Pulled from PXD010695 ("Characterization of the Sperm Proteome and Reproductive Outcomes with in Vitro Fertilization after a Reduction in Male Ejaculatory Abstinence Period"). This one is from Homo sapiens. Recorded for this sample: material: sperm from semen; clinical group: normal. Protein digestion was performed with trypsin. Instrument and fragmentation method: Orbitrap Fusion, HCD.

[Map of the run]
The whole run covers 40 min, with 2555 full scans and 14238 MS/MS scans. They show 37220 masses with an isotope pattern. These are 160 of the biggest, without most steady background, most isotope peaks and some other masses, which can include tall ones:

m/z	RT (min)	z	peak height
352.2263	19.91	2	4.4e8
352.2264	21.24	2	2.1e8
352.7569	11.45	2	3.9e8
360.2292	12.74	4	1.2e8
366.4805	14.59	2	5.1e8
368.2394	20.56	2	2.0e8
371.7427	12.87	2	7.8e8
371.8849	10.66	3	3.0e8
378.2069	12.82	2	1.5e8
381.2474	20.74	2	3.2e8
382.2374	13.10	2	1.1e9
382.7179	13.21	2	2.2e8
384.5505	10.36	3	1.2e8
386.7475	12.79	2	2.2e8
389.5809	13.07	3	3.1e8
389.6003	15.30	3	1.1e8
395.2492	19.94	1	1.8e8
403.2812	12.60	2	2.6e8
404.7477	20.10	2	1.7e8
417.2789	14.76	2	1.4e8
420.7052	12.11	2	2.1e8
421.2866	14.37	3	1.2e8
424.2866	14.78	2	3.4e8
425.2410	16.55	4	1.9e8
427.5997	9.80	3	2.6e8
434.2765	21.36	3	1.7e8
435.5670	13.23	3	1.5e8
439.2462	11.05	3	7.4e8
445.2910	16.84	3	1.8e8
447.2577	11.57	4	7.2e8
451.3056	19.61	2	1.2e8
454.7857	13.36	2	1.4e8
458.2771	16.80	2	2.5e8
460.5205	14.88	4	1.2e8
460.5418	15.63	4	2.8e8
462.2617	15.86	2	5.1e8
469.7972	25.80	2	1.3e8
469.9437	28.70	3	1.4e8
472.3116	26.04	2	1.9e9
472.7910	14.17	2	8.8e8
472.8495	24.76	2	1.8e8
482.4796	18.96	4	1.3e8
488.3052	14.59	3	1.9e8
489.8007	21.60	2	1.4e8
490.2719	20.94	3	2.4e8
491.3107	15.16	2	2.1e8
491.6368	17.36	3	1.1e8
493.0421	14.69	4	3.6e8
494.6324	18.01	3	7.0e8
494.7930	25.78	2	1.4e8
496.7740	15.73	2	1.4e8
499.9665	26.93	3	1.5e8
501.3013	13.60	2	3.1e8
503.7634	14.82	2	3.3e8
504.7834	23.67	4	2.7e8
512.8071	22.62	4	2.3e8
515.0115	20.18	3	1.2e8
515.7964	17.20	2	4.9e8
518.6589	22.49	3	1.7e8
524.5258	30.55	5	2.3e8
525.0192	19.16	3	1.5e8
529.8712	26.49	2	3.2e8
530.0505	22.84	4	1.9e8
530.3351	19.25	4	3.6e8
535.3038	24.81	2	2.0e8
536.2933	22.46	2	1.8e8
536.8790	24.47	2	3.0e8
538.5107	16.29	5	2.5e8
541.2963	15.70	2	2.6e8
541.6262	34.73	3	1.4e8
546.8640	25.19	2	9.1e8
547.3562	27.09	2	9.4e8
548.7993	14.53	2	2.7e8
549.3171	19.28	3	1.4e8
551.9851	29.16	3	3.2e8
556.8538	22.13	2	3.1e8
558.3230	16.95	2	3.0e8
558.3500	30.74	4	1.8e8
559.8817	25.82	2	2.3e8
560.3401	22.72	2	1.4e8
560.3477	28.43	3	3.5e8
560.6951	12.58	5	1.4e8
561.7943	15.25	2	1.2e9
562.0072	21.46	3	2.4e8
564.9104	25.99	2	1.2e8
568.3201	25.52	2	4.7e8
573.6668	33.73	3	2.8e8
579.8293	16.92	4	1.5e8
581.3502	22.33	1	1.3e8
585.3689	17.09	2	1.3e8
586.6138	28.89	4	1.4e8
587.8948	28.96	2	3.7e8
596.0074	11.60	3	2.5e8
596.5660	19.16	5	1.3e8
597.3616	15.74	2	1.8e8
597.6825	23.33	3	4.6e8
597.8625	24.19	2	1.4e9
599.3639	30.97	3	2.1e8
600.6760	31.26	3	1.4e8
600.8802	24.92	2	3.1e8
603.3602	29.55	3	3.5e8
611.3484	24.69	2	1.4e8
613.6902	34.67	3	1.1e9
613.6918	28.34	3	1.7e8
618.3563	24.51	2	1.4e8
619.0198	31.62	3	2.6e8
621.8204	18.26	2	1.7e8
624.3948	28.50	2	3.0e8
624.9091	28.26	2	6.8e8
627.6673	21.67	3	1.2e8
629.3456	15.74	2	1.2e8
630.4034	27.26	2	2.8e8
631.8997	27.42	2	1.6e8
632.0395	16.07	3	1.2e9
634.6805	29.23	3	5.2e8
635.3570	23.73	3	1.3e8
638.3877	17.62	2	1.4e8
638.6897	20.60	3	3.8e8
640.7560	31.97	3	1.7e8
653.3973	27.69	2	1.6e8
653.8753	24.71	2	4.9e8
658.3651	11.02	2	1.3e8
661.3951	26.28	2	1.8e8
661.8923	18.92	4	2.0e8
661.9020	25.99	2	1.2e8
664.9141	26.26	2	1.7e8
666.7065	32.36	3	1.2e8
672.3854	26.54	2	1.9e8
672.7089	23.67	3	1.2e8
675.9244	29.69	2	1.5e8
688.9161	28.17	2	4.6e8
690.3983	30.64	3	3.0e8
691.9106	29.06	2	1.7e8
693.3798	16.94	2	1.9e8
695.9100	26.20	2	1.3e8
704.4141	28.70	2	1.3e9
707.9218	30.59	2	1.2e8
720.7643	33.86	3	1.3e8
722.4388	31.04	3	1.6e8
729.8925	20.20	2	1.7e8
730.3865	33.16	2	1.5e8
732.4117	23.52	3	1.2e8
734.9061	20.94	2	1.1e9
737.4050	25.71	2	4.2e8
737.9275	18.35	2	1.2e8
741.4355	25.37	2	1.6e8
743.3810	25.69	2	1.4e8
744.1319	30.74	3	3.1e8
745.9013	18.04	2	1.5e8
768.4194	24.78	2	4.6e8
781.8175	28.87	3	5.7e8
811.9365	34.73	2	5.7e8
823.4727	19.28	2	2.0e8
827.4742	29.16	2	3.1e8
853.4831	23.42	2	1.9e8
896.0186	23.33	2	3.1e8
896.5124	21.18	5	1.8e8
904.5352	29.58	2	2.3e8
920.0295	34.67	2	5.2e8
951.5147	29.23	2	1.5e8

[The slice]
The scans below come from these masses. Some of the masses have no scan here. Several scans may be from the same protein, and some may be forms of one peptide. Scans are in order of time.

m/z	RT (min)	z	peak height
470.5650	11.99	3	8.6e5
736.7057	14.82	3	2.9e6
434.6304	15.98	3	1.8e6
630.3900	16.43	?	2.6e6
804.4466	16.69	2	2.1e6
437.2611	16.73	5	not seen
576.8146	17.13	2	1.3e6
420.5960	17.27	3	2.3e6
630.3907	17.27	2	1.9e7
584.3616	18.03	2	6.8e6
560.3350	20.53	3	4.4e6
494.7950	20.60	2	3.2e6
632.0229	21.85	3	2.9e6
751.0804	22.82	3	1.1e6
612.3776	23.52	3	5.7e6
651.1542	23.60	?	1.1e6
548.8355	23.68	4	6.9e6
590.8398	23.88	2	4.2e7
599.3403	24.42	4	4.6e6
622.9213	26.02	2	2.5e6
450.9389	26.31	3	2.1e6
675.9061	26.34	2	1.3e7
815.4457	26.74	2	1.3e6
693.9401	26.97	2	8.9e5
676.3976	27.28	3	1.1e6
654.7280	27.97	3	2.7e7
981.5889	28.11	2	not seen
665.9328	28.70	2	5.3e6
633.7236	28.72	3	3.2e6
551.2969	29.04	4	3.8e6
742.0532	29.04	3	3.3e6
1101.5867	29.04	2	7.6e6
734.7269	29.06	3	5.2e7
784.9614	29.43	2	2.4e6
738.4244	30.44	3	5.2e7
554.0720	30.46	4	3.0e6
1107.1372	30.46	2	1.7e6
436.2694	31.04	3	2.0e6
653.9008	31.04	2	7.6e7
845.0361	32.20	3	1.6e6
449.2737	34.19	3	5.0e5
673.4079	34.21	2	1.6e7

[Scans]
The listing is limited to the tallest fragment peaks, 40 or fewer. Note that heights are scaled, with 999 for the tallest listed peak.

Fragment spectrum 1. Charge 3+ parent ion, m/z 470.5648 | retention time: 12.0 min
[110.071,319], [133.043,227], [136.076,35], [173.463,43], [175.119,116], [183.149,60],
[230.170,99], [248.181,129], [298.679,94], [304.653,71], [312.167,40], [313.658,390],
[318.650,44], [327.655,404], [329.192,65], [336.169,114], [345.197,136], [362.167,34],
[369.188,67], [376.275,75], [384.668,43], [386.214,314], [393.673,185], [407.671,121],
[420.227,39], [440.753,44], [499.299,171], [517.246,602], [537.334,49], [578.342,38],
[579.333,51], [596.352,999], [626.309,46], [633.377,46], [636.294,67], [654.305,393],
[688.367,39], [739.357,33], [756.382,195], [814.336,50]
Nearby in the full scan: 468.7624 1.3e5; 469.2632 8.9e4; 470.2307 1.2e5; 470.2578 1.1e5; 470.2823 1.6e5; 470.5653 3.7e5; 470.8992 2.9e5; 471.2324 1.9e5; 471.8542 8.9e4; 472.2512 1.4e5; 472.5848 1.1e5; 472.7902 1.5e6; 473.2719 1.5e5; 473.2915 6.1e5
Best hit: (tmt)-N(deam)GDHC(cam)PLGPGR (0.99)
From: Growth/differentiation factor 15 (GDF15, Q99988)
Explained peaks: y1 175.119 | y3 329.192 | y4 386.214 | y5 499.299 | y6 596.352 | y6++ 298.679 | y7 756.382 | b1 345.197 | b3 517.246 | b4 654.305 | b4++ 327.655 | b5 814.336 | b5++ 407.671 | y3-NH3 312.167 | y4-NH3 369.188 | y7-NH3 739.357 | b4-H2O 636.294 | b4-H2O++ 318.650 | a4 626.309 | imm H 110.071 | imm C(cam) 133.043 | tag ion 230.170

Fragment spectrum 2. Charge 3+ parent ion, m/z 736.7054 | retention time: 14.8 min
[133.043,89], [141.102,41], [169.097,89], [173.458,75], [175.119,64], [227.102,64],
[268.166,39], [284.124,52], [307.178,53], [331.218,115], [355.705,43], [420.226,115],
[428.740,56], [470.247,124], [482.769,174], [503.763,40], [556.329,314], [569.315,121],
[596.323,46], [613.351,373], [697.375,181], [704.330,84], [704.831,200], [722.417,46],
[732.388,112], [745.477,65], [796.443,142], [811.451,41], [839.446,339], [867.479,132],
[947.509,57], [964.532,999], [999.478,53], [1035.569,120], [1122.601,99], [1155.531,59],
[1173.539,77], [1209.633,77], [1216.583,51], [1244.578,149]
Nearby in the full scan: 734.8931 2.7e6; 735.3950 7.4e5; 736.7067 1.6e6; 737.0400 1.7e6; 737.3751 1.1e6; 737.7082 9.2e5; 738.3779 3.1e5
Best hit: (tmt)-TPQGPEC(cam)SSAPAVQVGTHR (0.99)
From: Dynein axonemal heavy chain 1 (DNAH1, Q9P2D7)
Explained peaks: y1 175.119 | y4 470.247 | y5 569.315 | y6 697.375 | y7 796.443 | y8 867.479 | y9 964.532 | y9++ 482.769 | y10 1035.569 | y11 1122.601 | y12 1209.633 | b1 331.218 | b3 556.329 | b4 613.351 | b6 839.446 | b7 999.478 | b9 1173.539 | b10 1244.578 | y9-NH3 947.509 | b4-NH3 596.323 | b9-H2O 1155.531 | a6 811.451 | a10 1216.583 | int(AP-CO) 141.102 | int(AP) 169.097 | int(PE) 227.102 | int(PAV) 268.166 | int(GPE) 284.124 | imm C(cam) 133.043

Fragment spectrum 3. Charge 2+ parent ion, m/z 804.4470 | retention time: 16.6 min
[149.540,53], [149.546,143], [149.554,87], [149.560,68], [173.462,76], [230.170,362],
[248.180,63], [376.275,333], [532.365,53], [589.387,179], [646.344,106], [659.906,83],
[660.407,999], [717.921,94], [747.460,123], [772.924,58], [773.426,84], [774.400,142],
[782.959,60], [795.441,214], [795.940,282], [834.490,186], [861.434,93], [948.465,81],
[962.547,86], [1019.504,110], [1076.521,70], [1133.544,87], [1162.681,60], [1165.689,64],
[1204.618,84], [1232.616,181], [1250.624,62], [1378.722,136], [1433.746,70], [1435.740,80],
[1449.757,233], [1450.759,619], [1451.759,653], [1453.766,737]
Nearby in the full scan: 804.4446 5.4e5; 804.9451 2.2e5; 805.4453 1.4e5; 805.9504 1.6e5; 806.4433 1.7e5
Best hit: (ac)-MDK(tmt)QSSAGGVK(tmt) (0.99)
From: Sperm protein associated with the nucleus on the X chromosome A (SPANXA1, Q9NS26) (or a close relative)
Explained peaks: y1 376.275 | y3 532.365 | y4 589.387 | y6 747.460 | y7 834.490 | y8 962.547 | y9++ 660.407 | y10++ 717.921 | b3 646.344 | b4 774.400 | b5 861.434 | b6 948.465 | b7 1019.504 | b8 1076.521 | b9 1133.544 | b10 1232.616 | a10 1204.618 | precursor-H2O++ 795.441 | tag ion 230.170 | precursor-H2O++ isotope 795.940

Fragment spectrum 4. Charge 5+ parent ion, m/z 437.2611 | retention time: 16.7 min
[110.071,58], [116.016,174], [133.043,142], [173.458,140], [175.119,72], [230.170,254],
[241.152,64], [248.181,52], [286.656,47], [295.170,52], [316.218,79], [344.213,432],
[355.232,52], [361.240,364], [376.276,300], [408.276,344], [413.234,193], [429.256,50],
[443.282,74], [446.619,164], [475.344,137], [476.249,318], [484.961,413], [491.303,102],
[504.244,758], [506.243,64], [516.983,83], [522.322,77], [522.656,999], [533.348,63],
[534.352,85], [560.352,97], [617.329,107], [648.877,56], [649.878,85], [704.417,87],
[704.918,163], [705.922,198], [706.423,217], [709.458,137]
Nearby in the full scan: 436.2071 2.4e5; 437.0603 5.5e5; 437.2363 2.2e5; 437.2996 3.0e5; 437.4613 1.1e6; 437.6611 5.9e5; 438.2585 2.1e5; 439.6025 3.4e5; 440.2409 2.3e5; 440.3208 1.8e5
Best hit: (tmt)-NC(cam)ILDDK(tmt)RPHVK(tmt) (0.99)
From: Intermembrane lipid transfer protein VPS13A (VPS13A, Q96RL7)
Explained peaks: y1 376.276 | y2 475.344 | y4 709.458 | y4++ 355.232 | y6+++ 408.276 | y7+++ 446.619 | y8+++ 484.961 | y9+++ 522.656 | y10+++ 560.352 | b1 344.213 | b2 504.244 | b3 617.329 | a1 316.218 | a2 476.249 | imm H 110.071 | imm C(cam) 133.043 | tag ion 230.170

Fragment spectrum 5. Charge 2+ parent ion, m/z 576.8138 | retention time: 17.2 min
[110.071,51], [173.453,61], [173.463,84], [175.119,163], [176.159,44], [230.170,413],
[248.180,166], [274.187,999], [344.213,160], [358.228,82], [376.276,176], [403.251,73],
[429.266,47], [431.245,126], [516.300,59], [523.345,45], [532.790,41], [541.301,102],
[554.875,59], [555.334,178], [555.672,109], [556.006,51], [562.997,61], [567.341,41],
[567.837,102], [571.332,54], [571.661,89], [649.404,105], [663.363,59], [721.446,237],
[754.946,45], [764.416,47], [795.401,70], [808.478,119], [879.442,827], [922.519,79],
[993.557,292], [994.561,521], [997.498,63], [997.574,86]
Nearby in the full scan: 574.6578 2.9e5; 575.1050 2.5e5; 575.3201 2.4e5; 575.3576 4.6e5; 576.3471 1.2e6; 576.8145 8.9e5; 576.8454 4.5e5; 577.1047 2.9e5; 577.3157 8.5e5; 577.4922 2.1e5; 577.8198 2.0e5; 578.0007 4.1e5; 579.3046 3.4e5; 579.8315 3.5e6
Best hit: (tmt)-QASFTDVR (0.99)
From: Intermembrane lipid transfer protein VPS13A (VPS13A, Q96RL7)
Explained peaks: y1 175.119 | y2 274.187 | y7 795.401 | b1 358.228 | b2 429.266 | b3 516.300 | b4 663.363 | b5 764.416 | b6 879.442 | tag ion 230.170

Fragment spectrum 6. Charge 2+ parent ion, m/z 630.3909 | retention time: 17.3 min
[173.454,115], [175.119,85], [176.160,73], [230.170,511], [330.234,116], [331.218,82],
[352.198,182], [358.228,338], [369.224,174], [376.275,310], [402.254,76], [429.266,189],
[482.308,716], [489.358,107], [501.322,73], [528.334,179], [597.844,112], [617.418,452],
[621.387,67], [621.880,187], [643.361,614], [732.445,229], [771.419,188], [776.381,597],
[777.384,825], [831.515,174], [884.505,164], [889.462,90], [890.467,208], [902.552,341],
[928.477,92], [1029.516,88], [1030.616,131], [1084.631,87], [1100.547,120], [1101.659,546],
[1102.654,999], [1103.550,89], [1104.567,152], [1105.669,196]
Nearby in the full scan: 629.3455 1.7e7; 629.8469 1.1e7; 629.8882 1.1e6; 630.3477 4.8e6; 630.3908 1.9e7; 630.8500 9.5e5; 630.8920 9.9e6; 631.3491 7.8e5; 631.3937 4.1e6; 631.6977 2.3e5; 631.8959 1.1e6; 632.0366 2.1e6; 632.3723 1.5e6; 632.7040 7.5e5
Best hit: (tmt)-QAVDQIK(tmt) (0.99)
From: Ezrin (EZR, P15311)
Explained peaks: y1 376.275 | y2 489.358 | y3 617.418 | y4 732.445 | y5 831.515 | y6 902.552 | b1 358.228 | b2 429.266 | b3 528.334 | b4 643.361 | b5 771.419 | b6 884.505 | a1 330.234 | precursor-H2O++ 621.387 | precursor-NH3++ 621.880 | tag ion 230.170

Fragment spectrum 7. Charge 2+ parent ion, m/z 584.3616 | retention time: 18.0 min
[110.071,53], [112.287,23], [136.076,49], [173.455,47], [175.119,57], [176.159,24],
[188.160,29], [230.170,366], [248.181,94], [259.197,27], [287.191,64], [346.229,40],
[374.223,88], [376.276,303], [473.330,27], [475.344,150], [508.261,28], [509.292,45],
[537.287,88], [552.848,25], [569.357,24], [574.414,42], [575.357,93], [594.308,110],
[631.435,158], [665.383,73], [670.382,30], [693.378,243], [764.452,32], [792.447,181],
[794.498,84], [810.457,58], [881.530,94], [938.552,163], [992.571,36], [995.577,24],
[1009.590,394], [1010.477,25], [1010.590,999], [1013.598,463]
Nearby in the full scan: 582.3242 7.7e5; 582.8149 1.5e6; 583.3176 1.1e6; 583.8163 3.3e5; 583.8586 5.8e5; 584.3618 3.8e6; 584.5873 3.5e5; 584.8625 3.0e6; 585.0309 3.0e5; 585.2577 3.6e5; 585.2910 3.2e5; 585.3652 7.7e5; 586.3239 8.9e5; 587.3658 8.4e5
Best hit: (tmt)-GSYGVVK(tmt) (0.99)
From: Calcium/calmodulin-dependent protein kinase kinase 2 (CAMKK2, Q96RR4)
Explained peaks: y1 376.276 | y2 475.344 | y3 574.414 | y4 631.435 | y5 794.498 | y6 881.530 | b1 287.191 | b2 374.223 | b3 537.287 | b4 594.308 | b5 693.378 | b6 792.447 | a1 259.197 | a2 346.229 | a3 509.292 | a5 665.383 | a6 764.452 | precursor-H2O++ 575.357 | imm Y 136.076 | tag ion 230.170

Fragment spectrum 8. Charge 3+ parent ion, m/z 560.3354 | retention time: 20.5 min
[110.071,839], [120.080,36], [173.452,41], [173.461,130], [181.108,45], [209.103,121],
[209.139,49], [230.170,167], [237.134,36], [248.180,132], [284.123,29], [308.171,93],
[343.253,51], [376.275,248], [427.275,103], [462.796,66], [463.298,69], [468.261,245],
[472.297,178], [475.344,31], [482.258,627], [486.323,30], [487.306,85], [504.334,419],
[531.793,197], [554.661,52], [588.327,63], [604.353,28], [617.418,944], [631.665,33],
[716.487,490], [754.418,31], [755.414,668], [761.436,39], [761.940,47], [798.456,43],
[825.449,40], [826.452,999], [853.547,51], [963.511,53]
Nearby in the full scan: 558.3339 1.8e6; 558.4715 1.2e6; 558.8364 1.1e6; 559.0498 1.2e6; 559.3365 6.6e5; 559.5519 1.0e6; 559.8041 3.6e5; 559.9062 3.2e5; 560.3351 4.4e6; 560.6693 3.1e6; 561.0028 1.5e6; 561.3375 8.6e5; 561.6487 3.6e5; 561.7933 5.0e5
Best hit: (tmt)-IEPADAHVLQK(tmt) (0.99)
From: N-alpha-acetyltransferase 50 (NAA50, Q9GZZ1)
Explained peaks: y1 376.275 | y2 504.334 | y3 617.418 | y4 716.487 | y5 853.547 | y5++ 427.275 | y6++ 462.796 | y9++ 604.353 | b1 343.253 | b2 472.297 | b5 755.414 | b6 826.452 | b7 963.511 | b7++ 482.258 | b8++ 531.793 | y2-H2O 486.323 | y2-NH3 487.306 | a6 798.456 | precursor-NH3+++ 554.661 | int(AH-CO) 181.108 | int(AH) 209.103 | int(HV-CO) 209.139 | int(HV) 237.134 | int(PAD) 284.123 | int(AHV) 308.171 | imm H 110.071 | tag ion 230.170 | y6++ isotope 463.298

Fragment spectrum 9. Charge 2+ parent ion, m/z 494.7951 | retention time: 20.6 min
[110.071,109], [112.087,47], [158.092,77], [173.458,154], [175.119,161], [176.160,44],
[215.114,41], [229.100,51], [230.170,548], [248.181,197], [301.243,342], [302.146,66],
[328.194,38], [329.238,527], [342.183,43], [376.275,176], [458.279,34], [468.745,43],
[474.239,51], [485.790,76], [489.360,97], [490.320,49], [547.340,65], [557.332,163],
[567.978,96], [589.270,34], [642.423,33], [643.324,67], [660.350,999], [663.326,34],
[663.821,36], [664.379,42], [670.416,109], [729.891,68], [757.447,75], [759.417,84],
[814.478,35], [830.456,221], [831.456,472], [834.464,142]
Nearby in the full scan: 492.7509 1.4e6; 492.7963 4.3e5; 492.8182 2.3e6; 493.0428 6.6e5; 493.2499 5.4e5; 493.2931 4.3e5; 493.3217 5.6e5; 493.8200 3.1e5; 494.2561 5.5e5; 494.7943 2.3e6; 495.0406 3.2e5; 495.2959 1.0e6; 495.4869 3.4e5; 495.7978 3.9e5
Best hit: (tmt)-VPMISGR (0.99)
From: Thymidine phosphorylase (TYMP, P19971)
Explained peaks: y1 175.119 | y6 660.350 | b1 329.238 | b3 557.332 | b4 670.416 | b5 757.447 | y1-NH3 158.092 | y2-NH3 215.114 | y3-NH3 302.146 | y6-NH3 643.324 | a1 301.243 | a4 642.423 | precursor-H2O++ 485.790 | int(PM) 229.100 | int(PMI) 342.183 | imm R-NH3 112.087 | tag ion 230.170

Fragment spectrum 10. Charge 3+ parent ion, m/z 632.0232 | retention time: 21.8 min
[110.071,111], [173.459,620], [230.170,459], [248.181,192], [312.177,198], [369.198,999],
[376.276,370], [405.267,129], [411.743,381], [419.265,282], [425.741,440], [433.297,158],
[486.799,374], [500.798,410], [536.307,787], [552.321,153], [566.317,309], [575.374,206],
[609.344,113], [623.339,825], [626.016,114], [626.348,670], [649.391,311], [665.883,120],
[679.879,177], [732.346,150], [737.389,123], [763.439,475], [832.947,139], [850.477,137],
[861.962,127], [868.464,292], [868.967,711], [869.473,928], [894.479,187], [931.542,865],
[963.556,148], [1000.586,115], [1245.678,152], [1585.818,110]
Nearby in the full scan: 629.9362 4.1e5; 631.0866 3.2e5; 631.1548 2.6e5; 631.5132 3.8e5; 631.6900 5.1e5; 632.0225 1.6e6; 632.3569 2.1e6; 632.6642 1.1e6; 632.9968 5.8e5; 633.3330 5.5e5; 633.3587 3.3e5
Best hit: (tmt)-K(tmt)YSYMNIC(cam)K(tmt) (0.99)
From: Outer dense fiber protein 1 (ODF1, Q14990)
Explained peaks: y1 376.276 | y2 536.307 | y3 649.391 | y4 763.439 | y5 894.479 | b3++ 419.265 | b4 1000.586 | b4++ 500.798 | b5++ 566.317 | b6 1245.678 | b6++ 623.339 | b7++ 679.879 | precursor-H2O+++ 626.016 | precursor-NH3+++ 626.348 | tag ion 230.170

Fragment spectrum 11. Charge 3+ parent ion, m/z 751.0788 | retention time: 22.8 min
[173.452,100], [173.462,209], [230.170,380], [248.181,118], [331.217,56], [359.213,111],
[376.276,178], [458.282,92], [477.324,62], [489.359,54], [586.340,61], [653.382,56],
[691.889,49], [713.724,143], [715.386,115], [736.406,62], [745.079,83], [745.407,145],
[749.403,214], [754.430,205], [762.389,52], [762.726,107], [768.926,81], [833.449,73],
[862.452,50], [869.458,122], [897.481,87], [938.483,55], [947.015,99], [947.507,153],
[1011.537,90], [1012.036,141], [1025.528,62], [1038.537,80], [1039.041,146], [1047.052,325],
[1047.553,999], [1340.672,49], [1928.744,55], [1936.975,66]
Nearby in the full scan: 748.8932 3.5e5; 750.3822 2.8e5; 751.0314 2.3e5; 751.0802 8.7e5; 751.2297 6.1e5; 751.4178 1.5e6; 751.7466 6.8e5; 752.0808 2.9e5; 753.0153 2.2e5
Best hit: (tmt)-EVQEFYK(tmt)DTYNK(tmt) (0.99)
From: CD9 antigen (CD9, P21926)
Explained peaks: y1 376.276 | y3 653.382 | y4 754.430 | y5 869.458 | y8++ 768.926 | y9++ 833.449 | y10++ 897.481 | y11++ 947.015 | b1 359.213 | b2 458.282 | b3 586.340 | b4 715.386 | b5 862.452 | b7++ 691.889 | b8++ 749.403 | b11++ 938.483 | a1 331.217 | precursor-H2O+++ 745.079 | precursor-NH3+++ 745.407 | tag ion 230.170

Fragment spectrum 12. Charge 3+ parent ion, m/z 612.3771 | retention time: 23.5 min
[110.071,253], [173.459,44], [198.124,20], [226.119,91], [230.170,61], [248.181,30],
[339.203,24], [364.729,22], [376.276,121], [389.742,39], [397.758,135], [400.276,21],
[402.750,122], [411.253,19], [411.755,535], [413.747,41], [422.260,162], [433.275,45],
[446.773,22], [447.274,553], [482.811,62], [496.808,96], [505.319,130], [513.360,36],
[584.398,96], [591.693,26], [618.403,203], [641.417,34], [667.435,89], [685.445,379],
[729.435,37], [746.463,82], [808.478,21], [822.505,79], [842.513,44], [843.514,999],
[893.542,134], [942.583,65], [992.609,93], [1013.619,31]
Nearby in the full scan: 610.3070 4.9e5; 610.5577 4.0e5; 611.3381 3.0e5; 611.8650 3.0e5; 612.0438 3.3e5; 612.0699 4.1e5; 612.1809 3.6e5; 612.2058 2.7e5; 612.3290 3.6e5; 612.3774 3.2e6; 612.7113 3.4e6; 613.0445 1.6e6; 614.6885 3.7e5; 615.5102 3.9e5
Best hit: (tmt)-GILATHAVPQLEK(tmt) (0.99)
From: Dynein axonemal heavy chain 1 (DNAH1, Q9P2D7)
Explained peaks: y1 376.276 | y2 505.319 | y3 618.403 | y4 746.463 | y5 843.514 | y5++ 422.260 | y6 942.583 | y7 1013.619 | b2 400.276 | b3 513.360 | b4 584.398 | b5 685.445 | b6 822.505 | b6++ 411.755 | b7 893.542 | b7++ 447.274 | b8 992.609 | b8++ 496.808 | y4-NH3 729.435 | y4-H2O++ 364.729 | y5-NH3++ 413.747 | b5-H2O 667.435 | b6-H2O++ 402.750 | int(PQ-CO) 198.124 | int(PQ) 226.119 | int(PQL) 339.203 | imm H 110.071 | tag ion 230.170

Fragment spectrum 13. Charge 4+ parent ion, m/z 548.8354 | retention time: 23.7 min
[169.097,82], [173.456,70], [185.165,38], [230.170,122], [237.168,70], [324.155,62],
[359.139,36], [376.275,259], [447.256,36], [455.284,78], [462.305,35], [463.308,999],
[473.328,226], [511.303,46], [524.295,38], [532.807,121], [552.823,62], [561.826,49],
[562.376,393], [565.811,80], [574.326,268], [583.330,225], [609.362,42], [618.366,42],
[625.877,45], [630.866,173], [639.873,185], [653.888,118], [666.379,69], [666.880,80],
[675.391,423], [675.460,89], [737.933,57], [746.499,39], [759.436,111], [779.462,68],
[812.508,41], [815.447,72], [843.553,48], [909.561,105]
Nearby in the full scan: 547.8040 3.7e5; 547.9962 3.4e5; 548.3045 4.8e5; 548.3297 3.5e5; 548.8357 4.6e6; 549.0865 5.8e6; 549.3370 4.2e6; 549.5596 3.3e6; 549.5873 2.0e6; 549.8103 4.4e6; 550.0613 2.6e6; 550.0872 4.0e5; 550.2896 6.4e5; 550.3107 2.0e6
Best hit: no confident match

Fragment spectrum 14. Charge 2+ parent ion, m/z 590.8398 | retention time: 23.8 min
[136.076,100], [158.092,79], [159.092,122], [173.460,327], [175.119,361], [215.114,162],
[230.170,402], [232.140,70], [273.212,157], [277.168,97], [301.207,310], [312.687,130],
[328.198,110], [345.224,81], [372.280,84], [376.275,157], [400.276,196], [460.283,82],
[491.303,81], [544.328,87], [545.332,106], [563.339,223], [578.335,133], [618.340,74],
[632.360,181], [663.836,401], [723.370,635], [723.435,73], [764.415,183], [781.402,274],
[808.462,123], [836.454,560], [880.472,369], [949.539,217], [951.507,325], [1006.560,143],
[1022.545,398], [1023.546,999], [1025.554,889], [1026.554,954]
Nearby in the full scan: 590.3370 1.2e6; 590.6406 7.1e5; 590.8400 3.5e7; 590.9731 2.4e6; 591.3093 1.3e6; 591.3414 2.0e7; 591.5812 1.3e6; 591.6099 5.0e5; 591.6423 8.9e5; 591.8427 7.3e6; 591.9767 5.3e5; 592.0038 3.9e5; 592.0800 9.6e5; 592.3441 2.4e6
Best hit: (tmt)-AVYC(cam)IIGR (0.99)
From: Nuclear pore complex protein Nup93 (NUP93, Q8N1F7)
Explained peaks: y1 175.119 | y2 232.140 | y3 345.224 | y5 618.340 | y6 781.402 | y7 880.472 | b1 301.207 | b2 400.276 | b3 563.339 | b4 723.370 | b5 836.454 | b6 949.539 | b7 1006.560 | y1-NH3 158.092 | y2-NH3 215.114 | y3-NH3 328.198 | b3-H2O 545.332 | a1 273.212 | a2 372.280 | a5 808.462 | imm Y 136.076 | tag ion 230.170

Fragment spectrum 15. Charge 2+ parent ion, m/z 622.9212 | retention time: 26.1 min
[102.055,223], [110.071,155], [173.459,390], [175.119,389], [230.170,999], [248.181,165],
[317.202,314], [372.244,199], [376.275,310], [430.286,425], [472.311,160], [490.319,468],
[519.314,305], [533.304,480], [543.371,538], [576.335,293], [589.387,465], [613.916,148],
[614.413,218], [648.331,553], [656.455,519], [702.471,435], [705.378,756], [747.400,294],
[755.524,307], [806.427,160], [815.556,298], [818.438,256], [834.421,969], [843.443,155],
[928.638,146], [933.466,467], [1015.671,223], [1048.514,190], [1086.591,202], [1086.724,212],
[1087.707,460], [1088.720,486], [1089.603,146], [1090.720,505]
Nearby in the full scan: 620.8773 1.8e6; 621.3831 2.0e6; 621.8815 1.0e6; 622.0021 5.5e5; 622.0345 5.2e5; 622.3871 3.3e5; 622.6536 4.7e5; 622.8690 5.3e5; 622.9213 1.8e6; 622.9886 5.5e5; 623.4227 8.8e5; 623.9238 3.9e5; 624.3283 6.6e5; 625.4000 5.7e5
Best hit: (tmt)-SLLLVNK(tmt) (0.99)
From: Cilia- and flagella-associated protein 65 (CFAP65, Q6ZU64)
Explained peaks: y1 376.275 | y2 490.319 | y3 589.387 | y4 702.471 | y5 815.556 | y6 928.638 | b1 317.202 | b2 430.286 | b3 543.371 | b4 656.455 | b5 755.524 | y2-H2O 472.311 | precursor-H2O++ 613.916 | precursor-NH3++ 614.413 | tag ion 230.170
Another precursor seems to contribute: (tmt)-AAFGEEVDAVDTGISR, charge 3, m/z 622.65; its peaks: y1 175.119 | b2 372.244 | b3 519.314 | y5 533.304 | b4 576.335 | y6 648.331 | b5 705.378 | y7 747.400 | y8 818.438 | b6 834.421 | y9 933.466 | b8 1048.514

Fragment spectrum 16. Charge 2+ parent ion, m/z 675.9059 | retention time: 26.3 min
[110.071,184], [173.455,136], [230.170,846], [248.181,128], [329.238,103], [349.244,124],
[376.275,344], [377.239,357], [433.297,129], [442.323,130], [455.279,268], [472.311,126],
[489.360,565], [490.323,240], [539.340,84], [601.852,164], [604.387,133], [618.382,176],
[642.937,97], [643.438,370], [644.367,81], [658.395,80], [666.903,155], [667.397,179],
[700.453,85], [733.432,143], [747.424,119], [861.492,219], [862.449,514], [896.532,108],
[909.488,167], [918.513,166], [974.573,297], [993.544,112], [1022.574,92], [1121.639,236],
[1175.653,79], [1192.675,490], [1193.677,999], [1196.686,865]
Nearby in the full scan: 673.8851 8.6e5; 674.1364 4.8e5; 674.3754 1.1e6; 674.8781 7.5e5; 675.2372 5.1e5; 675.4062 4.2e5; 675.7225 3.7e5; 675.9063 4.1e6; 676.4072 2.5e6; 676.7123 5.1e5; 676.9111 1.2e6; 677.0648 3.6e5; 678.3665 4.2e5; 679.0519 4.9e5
Best hit: (tmt)-FLQEDLK(tmt) (0.99)
From: Dynein axonemal heavy chain 1 (DNAH1, Q9P2D7)
Explained peaks: y1 376.275 | y2 489.360 | y3 604.387 | y4 733.432 | y5 861.492 | y6 974.573 | b1 377.239 | b2 490.323 | b3 618.382 | b4 747.424 | b5 862.449 | b2-H2O 472.311 | a1 349.244 | precursor-H2O++ 666.903 | precursor-NH3++ 667.397 | tag ion 230.170

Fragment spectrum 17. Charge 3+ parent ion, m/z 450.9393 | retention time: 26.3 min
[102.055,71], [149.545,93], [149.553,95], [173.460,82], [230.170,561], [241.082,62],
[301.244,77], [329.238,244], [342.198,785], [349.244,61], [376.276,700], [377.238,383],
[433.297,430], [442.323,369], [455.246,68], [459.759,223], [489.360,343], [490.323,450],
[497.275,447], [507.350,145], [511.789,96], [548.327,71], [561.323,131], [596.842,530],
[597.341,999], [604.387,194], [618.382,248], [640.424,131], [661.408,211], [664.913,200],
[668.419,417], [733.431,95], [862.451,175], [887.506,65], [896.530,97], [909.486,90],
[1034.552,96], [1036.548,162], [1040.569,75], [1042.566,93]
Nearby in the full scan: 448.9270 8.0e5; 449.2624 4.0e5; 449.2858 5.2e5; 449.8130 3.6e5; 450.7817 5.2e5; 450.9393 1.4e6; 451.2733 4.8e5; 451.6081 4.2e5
The same neutral mass as scan 16, in a different charge state and at about the same time. The peaks in common include scan 16's b1, b2, b3, b5, y1, y2, y3 and y4.
Best hit: (tmt)-FLQEDLK(tmt) (0.99)
From: Dynein axonemal heavy chain 1 (DNAH1, Q9P2D7)
Explained peaks: y1 376.276 | y2 489.360 | y3 604.387 | y4 733.431 | b1 377.238 | b2 490.323 | b3 618.382 | b5 862.451 | a1 349.244 | imm E 102.055 | tag ion 230.170

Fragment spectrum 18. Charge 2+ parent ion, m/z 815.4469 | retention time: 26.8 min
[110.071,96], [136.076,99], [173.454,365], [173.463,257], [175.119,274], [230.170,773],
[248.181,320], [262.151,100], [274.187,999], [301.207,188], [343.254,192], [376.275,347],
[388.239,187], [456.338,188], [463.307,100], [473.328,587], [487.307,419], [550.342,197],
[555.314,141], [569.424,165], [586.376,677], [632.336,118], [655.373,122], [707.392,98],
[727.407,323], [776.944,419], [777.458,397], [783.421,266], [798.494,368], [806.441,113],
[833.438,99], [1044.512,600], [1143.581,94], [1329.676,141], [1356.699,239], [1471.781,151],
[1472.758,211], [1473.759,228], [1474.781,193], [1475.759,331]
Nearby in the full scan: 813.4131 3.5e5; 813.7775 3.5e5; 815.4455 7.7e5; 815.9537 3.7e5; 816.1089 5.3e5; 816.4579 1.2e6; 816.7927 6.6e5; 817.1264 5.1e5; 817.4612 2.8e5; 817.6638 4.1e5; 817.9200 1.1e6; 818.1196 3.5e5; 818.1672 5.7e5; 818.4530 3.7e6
Best hit: (tmt)-ASVVPWETAADVR (0.99)
From: Phosphoethanolamine/phosphocholine phosphatase (PHOSPHO1, Q8TCT1)
Explained peaks: y1 175.119 | y2 274.187 | y6 632.336 | y9 1044.512 | y10 1143.581 | y12 1329.676 | b1 301.207 | b2 388.239 | b3 487.307 | b4 586.376 | b11 1356.699 | precursor-H2O++ 806.441 | tag ion 230.170

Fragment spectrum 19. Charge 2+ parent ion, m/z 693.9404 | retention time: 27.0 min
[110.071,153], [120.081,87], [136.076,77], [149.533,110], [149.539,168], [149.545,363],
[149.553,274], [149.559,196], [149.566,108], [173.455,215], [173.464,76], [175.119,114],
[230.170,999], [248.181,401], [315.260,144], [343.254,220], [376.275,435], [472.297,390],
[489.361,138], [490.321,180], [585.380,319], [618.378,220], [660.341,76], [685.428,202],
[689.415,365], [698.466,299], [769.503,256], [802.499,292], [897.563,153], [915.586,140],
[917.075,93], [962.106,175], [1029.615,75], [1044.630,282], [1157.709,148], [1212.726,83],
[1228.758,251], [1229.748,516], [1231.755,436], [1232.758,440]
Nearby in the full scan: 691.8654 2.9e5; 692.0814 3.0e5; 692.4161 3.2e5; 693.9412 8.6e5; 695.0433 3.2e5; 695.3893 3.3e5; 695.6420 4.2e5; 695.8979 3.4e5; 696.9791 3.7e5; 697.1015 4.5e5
Best hit: (tmt)-LELLAQNK(tmt) (0.99)
From: Centriole and centriolar satellite protein OFD1 (OFD1, O75665)
Explained peaks: y1 376.275 | y2 490.321 | y3 618.378 | y4 689.415 | y5 802.499 | y6 915.586 | y7 1044.630 | b1 343.254 | b2 472.297 | b3 585.380 | b4 698.466 | b5 769.503 | b6 897.563 | a1 315.260 | precursor-NH3++ 685.428 | tag ion 230.170

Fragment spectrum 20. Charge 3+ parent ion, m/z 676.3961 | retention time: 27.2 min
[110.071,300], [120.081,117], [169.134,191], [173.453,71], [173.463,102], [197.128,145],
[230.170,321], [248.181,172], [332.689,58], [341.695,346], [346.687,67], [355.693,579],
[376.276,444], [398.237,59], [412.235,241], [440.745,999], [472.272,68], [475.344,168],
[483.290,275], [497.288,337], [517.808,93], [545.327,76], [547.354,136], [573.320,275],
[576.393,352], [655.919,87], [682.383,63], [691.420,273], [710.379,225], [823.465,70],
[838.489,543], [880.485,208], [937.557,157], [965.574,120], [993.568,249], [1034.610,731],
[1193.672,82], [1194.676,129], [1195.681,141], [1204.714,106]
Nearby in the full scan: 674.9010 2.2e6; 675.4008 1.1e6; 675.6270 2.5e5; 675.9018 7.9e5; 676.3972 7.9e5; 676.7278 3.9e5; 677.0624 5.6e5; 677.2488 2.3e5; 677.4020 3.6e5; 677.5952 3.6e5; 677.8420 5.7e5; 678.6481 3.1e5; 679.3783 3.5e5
Best hit: (tmt)-GGQTHLGLPVFN(deam)TVK(tmt) (0.99)
From: Succinate--CoA ligase [ADP/GDP-forming] subunit alpha, mitochondrial (SUCLG1, P53597)
Explained peaks: y1 376.276 | y2 475.344 | y3 576.393 | y4 691.420 | y5 838.489 | y6 937.557 | y7 1034.610 | y7++ 517.808 | y9 1204.714 | b3 472.272 | b4 573.320 | b5 710.379 | b5++ 355.693 | b6 823.465 | b6++ 412.235 | b7 880.485 | b7++ 440.745 | b8 993.568 | b8++ 497.288 | b5-H2O++ 346.687 | a4 545.327 | a5 682.383 | a8 965.574 | int(PV-CO) 169.134 | int(PV) 197.128 | imm H 110.071 | imm F 120.081 | tag ion 230.170

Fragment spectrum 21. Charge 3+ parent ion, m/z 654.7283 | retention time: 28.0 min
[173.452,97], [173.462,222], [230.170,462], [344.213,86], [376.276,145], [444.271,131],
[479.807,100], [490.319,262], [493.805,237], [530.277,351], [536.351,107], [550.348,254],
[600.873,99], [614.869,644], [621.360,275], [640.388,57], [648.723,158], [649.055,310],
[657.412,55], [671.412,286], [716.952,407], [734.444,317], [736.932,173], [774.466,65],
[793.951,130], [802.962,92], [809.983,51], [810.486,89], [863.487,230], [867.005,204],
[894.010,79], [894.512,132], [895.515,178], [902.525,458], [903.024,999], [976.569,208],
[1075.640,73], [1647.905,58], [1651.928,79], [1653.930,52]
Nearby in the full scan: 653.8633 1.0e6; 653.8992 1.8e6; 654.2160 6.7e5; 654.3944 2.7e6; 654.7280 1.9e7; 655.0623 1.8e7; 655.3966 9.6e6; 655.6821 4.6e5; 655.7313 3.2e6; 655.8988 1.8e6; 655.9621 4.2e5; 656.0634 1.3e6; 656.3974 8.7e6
Best hit: (tmt)-NADK(tmt)VLELMNK(tmt) (0.99)
From: Nuclear pore complex protein Nup93 (NUP93, Q8N1F7)
Explained peaks: y1 376.276 | y2 490.319 | y3 621.360 | y4 734.444 | y5 863.487 | y6 976.569 | y7 1075.640 | y8++ 716.952 | y9++ 774.466 | y10++ 809.983 | b1 344.213 | b3 530.277 | b4++ 444.271 | b5++ 493.805 | b6++ 550.348 | b7++ 614.869 | b8++ 671.412 | b9++ 736.932 | b10++ 793.951 | precursor-H2O+++ 648.723 | precursor-NH3+++ 649.055 | tag ion 230.170 | y10++ isotope 810.486

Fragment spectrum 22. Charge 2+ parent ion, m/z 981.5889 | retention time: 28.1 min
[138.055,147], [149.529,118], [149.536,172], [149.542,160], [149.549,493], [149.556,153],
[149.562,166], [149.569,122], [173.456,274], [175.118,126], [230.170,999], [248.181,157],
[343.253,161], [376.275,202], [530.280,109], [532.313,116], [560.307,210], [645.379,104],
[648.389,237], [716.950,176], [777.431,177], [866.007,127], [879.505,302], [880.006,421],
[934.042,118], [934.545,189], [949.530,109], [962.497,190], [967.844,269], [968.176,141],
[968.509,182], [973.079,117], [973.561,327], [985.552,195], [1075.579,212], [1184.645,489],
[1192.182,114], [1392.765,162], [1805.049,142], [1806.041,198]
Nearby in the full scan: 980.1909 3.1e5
The same neutral mass as scan 21, at another charge and at about the same time. Recurring here: that scan's b3, y1 and y8++.
Best hit: (tmt)-NADK(tmt)VLELMNK(tmt) (0.60); else none of these (0.40)
From: Nuclear pore complex protein Nup93 (NUP93, Q8N1F7), if the peptide is right
Explained peaks: y1 376.275 | y8++ 716.950 | b3 530.280 | precursor-NH3++ 973.079 | tag ion 230.170
Another precursor seems to contribute: (tmt)-LGC(cam)PGFTLPEVK(tmt)PNPVEGGASK(tmt), charge 3, m/z 981.22; its peaks: b3 560.307 | y5 648.389 | y6 777.431 | b7 962.497 | b8 1075.579 | y10 1184.645

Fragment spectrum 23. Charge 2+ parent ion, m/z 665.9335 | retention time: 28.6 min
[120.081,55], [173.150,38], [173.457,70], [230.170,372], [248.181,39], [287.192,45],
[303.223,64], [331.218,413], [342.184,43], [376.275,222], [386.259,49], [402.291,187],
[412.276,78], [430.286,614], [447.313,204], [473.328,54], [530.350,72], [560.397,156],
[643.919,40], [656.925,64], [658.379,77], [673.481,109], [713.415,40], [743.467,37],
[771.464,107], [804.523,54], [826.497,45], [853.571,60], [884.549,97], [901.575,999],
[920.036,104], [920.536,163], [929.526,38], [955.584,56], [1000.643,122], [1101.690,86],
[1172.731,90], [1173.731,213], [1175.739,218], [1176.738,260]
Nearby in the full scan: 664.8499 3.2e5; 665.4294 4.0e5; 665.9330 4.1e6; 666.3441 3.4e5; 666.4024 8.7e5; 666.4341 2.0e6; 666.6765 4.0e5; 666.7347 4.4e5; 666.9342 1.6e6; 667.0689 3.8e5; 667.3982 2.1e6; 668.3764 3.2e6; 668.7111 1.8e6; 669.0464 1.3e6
Best hit: (tmt)-TVPMLLAK(tmt) (0.99)
From: Intermembrane lipid transfer protein VPS13A (VPS13A, Q96RL7)
Explained peaks: y1 376.275 | y2 447.313 | y3 560.397 | y4 673.481 | y5 804.523 | y6 901.575 | y7 1000.643 | b1 331.218 | b2 430.286 | b4 658.379 | b5 771.464 | b6 884.549 | b7 955.584 | b2-H2O 412.276 | a1 303.223 | a2 402.291 | a5 743.467 | precursor-H2O++ 656.925 | int(PML) 342.184 | tag ion 230.170

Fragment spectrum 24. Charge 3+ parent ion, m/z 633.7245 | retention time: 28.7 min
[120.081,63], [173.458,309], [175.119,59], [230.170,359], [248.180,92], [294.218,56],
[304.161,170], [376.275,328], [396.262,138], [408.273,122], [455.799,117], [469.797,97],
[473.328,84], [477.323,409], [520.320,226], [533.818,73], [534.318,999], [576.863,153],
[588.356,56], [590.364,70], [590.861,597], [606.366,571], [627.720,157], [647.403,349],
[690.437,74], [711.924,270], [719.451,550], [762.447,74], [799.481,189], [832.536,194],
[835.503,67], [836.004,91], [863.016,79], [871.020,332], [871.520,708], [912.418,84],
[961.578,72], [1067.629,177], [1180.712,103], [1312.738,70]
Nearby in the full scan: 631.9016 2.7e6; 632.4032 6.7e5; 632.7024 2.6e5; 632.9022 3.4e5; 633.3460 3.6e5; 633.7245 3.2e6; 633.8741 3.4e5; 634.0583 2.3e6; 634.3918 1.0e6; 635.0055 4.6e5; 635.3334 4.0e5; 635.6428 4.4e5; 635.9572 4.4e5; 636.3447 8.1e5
Best hit: (tmt)-K(tmt)FGFEIIETK(tmt) (0.99)
From: N-alpha-acetyltransferase 50 (NAA50, Q9GZZ1)
Explained peaks: y1 376.275 | y2 477.323 | y3 606.366 | y4 719.451 | y5 832.536 | y6 961.578 | y9 1312.738 | b1++ 294.218 | b3++ 396.262 | b4++ 469.797 | b5 1067.629 | b5++ 534.318 | b6 1180.712 | b6++ 590.861 | b7++ 647.403 | b8++ 711.924 | b9++ 762.447 | y3-H2O 588.356 | precursor-H2O+++ 627.720 | imm F 120.081 | tag ion 230.170

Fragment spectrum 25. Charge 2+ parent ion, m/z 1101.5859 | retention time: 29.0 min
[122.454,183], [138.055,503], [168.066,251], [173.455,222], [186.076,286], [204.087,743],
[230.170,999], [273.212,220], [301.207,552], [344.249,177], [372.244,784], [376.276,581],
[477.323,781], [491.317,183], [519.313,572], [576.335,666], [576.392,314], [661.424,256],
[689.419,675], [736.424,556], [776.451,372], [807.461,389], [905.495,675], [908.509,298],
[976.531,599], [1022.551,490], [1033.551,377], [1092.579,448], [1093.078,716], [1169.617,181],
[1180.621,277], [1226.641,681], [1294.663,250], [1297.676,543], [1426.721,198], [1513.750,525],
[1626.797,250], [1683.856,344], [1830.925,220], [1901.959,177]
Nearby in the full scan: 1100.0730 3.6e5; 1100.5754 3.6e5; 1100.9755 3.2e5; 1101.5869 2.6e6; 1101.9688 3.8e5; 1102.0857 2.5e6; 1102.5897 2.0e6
Best hit: (tmt)-AAFGLSEAGFNTAC(cam)VTK(tmt) (0.99)
From: Succinate dehydrogenase [ubiquinone] flavoprotein subunit, mitochondrial (SDHA, P31040)
Explained peaks: y1 376.276 | y2 477.323 | y3 576.392 | y4 736.424 | y5 807.461 | y6 908.509 | y7 1022.551 | y8 1169.617 | y9 1226.641 | y10 1297.676 | y11 1426.721 | y12 1513.750 | y14 1683.856 | y15 1830.925 | y16 1901.959 | b1 301.207 | b2 372.244 | b3 519.313 | b4 576.335 | b5 689.419 | b6 776.451 | b7 905.495 | b8 976.531 | b9 1033.551 | b10 1180.621 | b11 1294.663 | a1 273.212 | a2 344.249 | a3 491.317 | a5 661.424 | precursor-H2O++ 1092.579 | precursor-NH3++ 1093.078 | tag ion 230.170

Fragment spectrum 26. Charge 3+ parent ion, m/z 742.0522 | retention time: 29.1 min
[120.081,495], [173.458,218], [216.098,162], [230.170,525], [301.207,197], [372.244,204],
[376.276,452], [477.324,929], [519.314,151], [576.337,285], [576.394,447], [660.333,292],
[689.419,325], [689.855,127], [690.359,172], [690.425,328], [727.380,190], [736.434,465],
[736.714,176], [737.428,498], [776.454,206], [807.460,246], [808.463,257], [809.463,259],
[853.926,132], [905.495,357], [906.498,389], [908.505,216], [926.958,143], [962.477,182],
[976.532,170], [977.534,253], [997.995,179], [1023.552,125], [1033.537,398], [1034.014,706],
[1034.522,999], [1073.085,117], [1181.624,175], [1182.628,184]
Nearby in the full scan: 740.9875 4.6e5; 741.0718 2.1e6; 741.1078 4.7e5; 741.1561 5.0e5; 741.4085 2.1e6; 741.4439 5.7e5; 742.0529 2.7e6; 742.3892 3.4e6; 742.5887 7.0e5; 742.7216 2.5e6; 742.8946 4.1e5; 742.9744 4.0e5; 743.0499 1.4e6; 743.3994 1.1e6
Best hit: unidentified

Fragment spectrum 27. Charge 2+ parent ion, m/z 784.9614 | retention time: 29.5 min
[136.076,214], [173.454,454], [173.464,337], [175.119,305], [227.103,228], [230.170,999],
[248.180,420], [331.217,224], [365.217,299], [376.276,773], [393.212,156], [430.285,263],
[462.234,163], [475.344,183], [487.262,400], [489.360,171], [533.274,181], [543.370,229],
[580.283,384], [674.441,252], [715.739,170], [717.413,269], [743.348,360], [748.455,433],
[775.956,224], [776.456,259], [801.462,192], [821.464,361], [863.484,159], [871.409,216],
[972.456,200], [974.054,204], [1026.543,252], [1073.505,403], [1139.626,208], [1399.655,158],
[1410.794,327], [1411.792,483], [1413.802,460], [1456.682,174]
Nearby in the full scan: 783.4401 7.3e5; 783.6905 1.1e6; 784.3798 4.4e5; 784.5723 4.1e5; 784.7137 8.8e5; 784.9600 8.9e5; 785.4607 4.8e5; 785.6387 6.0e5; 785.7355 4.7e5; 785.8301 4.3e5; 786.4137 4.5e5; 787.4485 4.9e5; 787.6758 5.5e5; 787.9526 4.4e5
Best hit: (tmt)-TVLYDSWVK(tmt) (0.99)
From: Dynein axonemal heavy chain 1 (DNAH1, Q9P2D7)
Explained peaks: y1 376.276 | y2 475.344 | y4 748.455 | y5 863.484 | y6 1026.543 | y7 1139.626 | b1 331.217 | b2 430.285 | b3 543.370 | b5 821.464 | precursor-H2O++ 775.956 | imm Y 136.076 | tag ion 230.170 | precursor-H2O++ isotope 776.456

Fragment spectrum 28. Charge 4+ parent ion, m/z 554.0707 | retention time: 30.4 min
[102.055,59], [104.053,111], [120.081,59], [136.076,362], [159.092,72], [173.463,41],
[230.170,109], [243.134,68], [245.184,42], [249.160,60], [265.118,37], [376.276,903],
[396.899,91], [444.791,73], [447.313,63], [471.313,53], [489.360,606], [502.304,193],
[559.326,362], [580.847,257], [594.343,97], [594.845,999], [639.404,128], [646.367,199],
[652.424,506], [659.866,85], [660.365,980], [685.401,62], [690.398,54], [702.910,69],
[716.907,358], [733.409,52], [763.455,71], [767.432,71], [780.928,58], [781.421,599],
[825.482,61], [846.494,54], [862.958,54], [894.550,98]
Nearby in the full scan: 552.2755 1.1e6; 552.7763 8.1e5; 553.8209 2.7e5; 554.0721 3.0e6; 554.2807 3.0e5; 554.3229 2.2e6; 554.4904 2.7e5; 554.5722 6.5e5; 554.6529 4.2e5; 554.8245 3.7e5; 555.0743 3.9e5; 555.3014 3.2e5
Best hit: (tmt)-GMLK(tmt)DNAMLEYLK(tmt) (0.99)
From: Ezrin (EZR, P15311)
Explained peaks: y1 376.276 | y2 489.360 | y2++ 245.184 | y3 652.424 | y5 894.550 | b4++ 444.791 | b5++ 502.304 | b6++ 559.326 | b7++ 594.845 | b8++ 660.365 | b9++ 716.907 | b10++ 781.421 | b11++ 862.958 | y4-H2O 763.455 | int(LE) 243.134 | imm E 102.055 | imm M 104.053 | imm Y 136.076 | tag ion 230.170

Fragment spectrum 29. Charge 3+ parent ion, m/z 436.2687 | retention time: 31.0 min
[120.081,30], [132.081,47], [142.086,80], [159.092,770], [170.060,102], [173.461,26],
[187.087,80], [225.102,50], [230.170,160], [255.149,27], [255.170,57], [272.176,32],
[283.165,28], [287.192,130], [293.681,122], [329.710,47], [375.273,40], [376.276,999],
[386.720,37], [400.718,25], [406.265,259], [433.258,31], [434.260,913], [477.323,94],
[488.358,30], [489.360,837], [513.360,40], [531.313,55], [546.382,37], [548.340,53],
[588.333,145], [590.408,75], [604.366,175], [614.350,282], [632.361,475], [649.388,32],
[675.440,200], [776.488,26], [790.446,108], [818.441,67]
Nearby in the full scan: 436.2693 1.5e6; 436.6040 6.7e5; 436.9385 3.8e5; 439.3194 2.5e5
Best hit: (tmt)-GFPTWLK(tmt) (0.99)
From: Ezrin (EZR, P15311)
Explained peaks: y1 376.276 | y2 489.360 | y3 675.440 | y4 776.488 | b1 287.192 | b2 434.260 | b3 531.313 | b4 632.361 | b5 818.441 | y3-NH3++ 329.710 | b4-H2O 614.350 | a2 406.265 | a4 604.366 | a5 790.446 | imm F 120.081 | imm W 159.092 | tag ion 230.170

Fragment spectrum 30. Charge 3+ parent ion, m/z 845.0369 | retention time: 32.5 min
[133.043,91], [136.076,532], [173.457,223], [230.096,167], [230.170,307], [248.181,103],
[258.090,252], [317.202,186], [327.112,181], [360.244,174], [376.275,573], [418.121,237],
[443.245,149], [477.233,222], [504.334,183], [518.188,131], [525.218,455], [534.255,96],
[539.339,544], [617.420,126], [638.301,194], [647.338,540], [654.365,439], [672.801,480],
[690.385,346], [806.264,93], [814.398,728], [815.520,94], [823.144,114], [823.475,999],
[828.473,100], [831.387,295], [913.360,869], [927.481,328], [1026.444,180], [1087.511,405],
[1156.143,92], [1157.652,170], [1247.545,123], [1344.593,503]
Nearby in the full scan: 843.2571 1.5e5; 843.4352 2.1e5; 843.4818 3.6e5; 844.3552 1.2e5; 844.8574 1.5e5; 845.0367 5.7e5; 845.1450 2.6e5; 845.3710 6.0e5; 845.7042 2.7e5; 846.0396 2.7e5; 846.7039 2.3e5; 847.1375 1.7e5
Best hit: (tmt)-SC(cam)GLC(triox)DLYPC(cam)C(cam)LC(cam)DYK(tmt) (0.90)
From: Outer dense fiber protein 1 (ODF1, Q14990)
Explained peaks: y1 376.275 | y2 539.339 | y3 654.365 | y4 814.398 | y5 927.481 | y6 1087.511 | y7 1247.545 | y8 1344.593 | y8++ 672.801 | b1 317.202 | b2 477.233 | b3 534.255 | b4 647.338 | b6 913.360 | b7 1026.444 | int(PC(cam)-CO) 230.096 | int(PC(cam)) 258.090 | int(PC(cam)C(cam)) 418.121 | int(PC(cam)C(cam)LC(cam)D) 806.264 | imm C(cam) 133.043 | imm Y 136.076 | tag ion 230.170

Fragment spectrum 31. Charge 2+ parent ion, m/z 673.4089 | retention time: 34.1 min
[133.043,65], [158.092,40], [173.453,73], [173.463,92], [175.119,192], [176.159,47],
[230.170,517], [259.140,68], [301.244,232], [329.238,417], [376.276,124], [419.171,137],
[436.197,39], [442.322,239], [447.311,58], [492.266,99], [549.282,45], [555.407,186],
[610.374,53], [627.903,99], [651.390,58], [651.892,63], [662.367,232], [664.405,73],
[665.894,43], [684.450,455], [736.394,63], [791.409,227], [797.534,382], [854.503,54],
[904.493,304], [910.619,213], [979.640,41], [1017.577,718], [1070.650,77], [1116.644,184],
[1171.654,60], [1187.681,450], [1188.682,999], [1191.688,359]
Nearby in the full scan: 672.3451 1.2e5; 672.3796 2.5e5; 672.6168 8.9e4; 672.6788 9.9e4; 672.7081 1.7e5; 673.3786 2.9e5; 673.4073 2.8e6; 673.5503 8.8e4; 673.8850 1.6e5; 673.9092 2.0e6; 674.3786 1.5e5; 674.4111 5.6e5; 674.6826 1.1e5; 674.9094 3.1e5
Best hit: (tmt)-VLIEILC(cam)TR (0.99)
From: Annexin A7 (ANXA7, P20073)
Explained peaks: y1 175.119 | y3 436.197 | y4 549.282 | y5 662.367 | y6 791.409 | y7 904.493 | y8 1017.577 | b1 329.238 | b2 442.322 | b3 555.407 | b4 684.450 | b5 797.534 | b6 910.619 | b7 1070.650 | y1-NH3 158.092 | y2-NH3 259.140 | y3-NH3 419.171 | a1 301.244 | precursor-H2O++ 664.405 | imm C(cam) 133.043 | tag ion 230.170

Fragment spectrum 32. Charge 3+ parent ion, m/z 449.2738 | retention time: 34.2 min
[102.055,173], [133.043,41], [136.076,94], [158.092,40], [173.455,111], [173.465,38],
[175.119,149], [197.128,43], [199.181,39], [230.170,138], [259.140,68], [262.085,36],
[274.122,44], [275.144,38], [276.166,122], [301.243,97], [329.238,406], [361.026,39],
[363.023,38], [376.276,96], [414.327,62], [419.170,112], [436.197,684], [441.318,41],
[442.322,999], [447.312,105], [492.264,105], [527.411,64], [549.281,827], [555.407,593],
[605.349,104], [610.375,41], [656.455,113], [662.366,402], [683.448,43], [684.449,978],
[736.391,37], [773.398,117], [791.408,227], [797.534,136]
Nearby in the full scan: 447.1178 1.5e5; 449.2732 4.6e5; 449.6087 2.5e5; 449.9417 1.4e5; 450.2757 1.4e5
The same neutral mass as scan 31, at another charge and at about the same time. Recurring here: that scan's b3, b4, b5, y1, y3, y4, y5 and y6.
Best hit: (tmt)-VLIEILC(cam)TR (0.99)
From: Annexin A7 (ANXA7, P20073)
Explained peaks: y1 175.119 | y2 276.166 | y3 436.197 | y4 549.281 | y4++ 275.144 | y5 662.366 | y6 791.408 | b1 329.238 | b2 442.322 | b3 555.407 | b4 684.449 | b5 797.534 | y1-NH3 158.092 | y2-NH3 259.140 | y3-NH3 419.170 | y6-H2O 773.398 | a1 301.243 | a2 414.327 | a3 527.411 | a4 656.455 | int(C(cam)T) 262.085 | int(LC(cam)) 274.122 | imm E 102.055 | imm C(cam) 133.043 | tag ion 230.170

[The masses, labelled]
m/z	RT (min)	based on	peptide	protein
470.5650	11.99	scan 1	(tmt)-N(deam)GDHC(cam)PLGPGR	GDF15
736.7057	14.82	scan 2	(tmt)-TPQGPEC(cam)SSAPAVQVGTHR	DNAH1
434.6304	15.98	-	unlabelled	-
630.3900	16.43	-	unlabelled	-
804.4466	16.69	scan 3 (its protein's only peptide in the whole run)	(ac)-MDK(tmt)QSSAGGVK(tmt)	SPANXA1 (or a close relative) (rests on one peptide)
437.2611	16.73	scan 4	(tmt)-NC(cam)ILDDK(tmt)RPHVK(tmt)	VPS13A
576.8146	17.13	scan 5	(tmt)-QASFTDVR	VPS13A
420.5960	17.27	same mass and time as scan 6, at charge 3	(tmt)-QAVDQIK(tmt)	EZR
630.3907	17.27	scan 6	(tmt)-QAVDQIK(tmt)	EZR
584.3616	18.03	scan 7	(tmt)-GSYGVVK(tmt)	CAMKK2
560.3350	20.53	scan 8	(tmt)-IEPADAHVLQK(tmt)	NAA50
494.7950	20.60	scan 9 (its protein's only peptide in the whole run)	(tmt)-VPMISGR	TYMP (rests on one peptide)
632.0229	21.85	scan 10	(tmt)-K(tmt)YSYMNIC(cam)K(tmt)	ODF1
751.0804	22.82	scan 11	(tmt)-EVQEFYK(tmt)DTYNK(tmt)	CD9
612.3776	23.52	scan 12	(tmt)-GILATHAVPQLEK(tmt)	DNAH1
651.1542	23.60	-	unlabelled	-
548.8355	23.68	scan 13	unlabelled	-
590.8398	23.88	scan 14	(tmt)-AVYC(cam)IIGR	NUP93
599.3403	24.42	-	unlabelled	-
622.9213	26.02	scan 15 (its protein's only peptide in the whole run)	(tmt)-SLLLVNK(tmt)	CFAP65 (rests on one peptide)
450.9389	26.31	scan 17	(tmt)-FLQEDLK(tmt)	DNAH1
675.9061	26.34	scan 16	(tmt)-FLQEDLK(tmt)	DNAH1
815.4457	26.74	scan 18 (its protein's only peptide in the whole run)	(tmt)-ASVVPWETAADVR	PHOSPHO1 (rests on one peptide)
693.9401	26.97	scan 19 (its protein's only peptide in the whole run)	(tmt)-LELLAQNK(tmt)	OFD1 (rests on one peptide)
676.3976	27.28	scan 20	(tmt)-GGQTHLGLPVFN(deam)TVK(tmt)	SUCLG1
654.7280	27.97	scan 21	(tmt)-NADK(tmt)VLELMNK(tmt)	NUP93
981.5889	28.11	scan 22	(tmt)-NADK(tmt)VLELMNK(tmt) (uncertain)	NUP93, if the peptide is right
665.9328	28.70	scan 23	(tmt)-TVPMLLAK(tmt)	VPS13A
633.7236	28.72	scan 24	(tmt)-K(tmt)FGFEIIETK(tmt)	NAA50
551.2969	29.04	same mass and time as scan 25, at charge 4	(tmt)-AAFGLSEAGFNTAC(cam)VTK(tmt)	SDHA
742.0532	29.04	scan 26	unlabelled	-
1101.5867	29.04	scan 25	(tmt)-AAFGLSEAGFNTAC(cam)VTK(tmt)	SDHA
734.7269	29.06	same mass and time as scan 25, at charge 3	(tmt)-AAFGLSEAGFNTAC(cam)VTK(tmt)	SDHA
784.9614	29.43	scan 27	(tmt)-TVLYDSWVK(tmt)	DNAH1
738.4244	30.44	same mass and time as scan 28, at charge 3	(tmt)-GMLK(tmt)DNAMLEYLK(tmt)	EZR
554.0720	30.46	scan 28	(tmt)-GMLK(tmt)DNAMLEYLK(tmt)	EZR
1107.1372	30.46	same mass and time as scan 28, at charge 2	(tmt)-GMLK(tmt)DNAMLEYLK(tmt)	EZR
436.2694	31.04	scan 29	(tmt)-GFPTWLK(tmt)	EZR
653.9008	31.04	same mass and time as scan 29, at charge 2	(tmt)-GFPTWLK(tmt)	EZR
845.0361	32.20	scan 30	(tmt)-SC(cam)GLC(triox)DLYPC(cam)C(cam)LC(cam)DYK(tmt)	ODF1
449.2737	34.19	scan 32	(tmt)-VLIEILC(cam)TR	ANXA7
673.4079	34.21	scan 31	(tmt)-VLIEILC(cam)TR	ANXA7

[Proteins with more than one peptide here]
- Scans 2, 12, 16, 17 and 27: 4 peptides of Dynein axonemal heavy chain 1 (DNAH1, Q9P2D7). These scans cover residues 14-32, 690-702, 1793-1799 and 3170-3178 of its 4265 residues.
- Scans 4, 5 and 23: 3 peptides of Intermembrane lipid transfer protein VPS13A (VPS13A, Q96RL7). These scans cover residues 1414-1421, 1455-1466 and 1741-1748 of its 3174 residues.
- Scans 6, 28 and 29: 3 peptides of Ezrin (EZR, P15311). These scans cover residues 54-60, 181-193 and 406-412 of its 586 residues.
- Scans 8 and 24: 2 peptides of N-alpha-acetyltransferase 50 (NAA50, Q9GZZ1). These scans cover residues 126-135 and 142-152 of its 169 residues.
- Scans 10 and 30: 2 peptides of Outer dense fiber protein 1 (ODF1, Q14990). These scans cover residues 64-79 and 165-173 of its 250 residues.
- Scans 14 and 21: 2 peptides of Nuclear pore complex protein Nup93 (NUP93, Q8N1F7). These scans cover residues 389-396 and 634-644 of its 819 residues. Scan 22 may belong here too.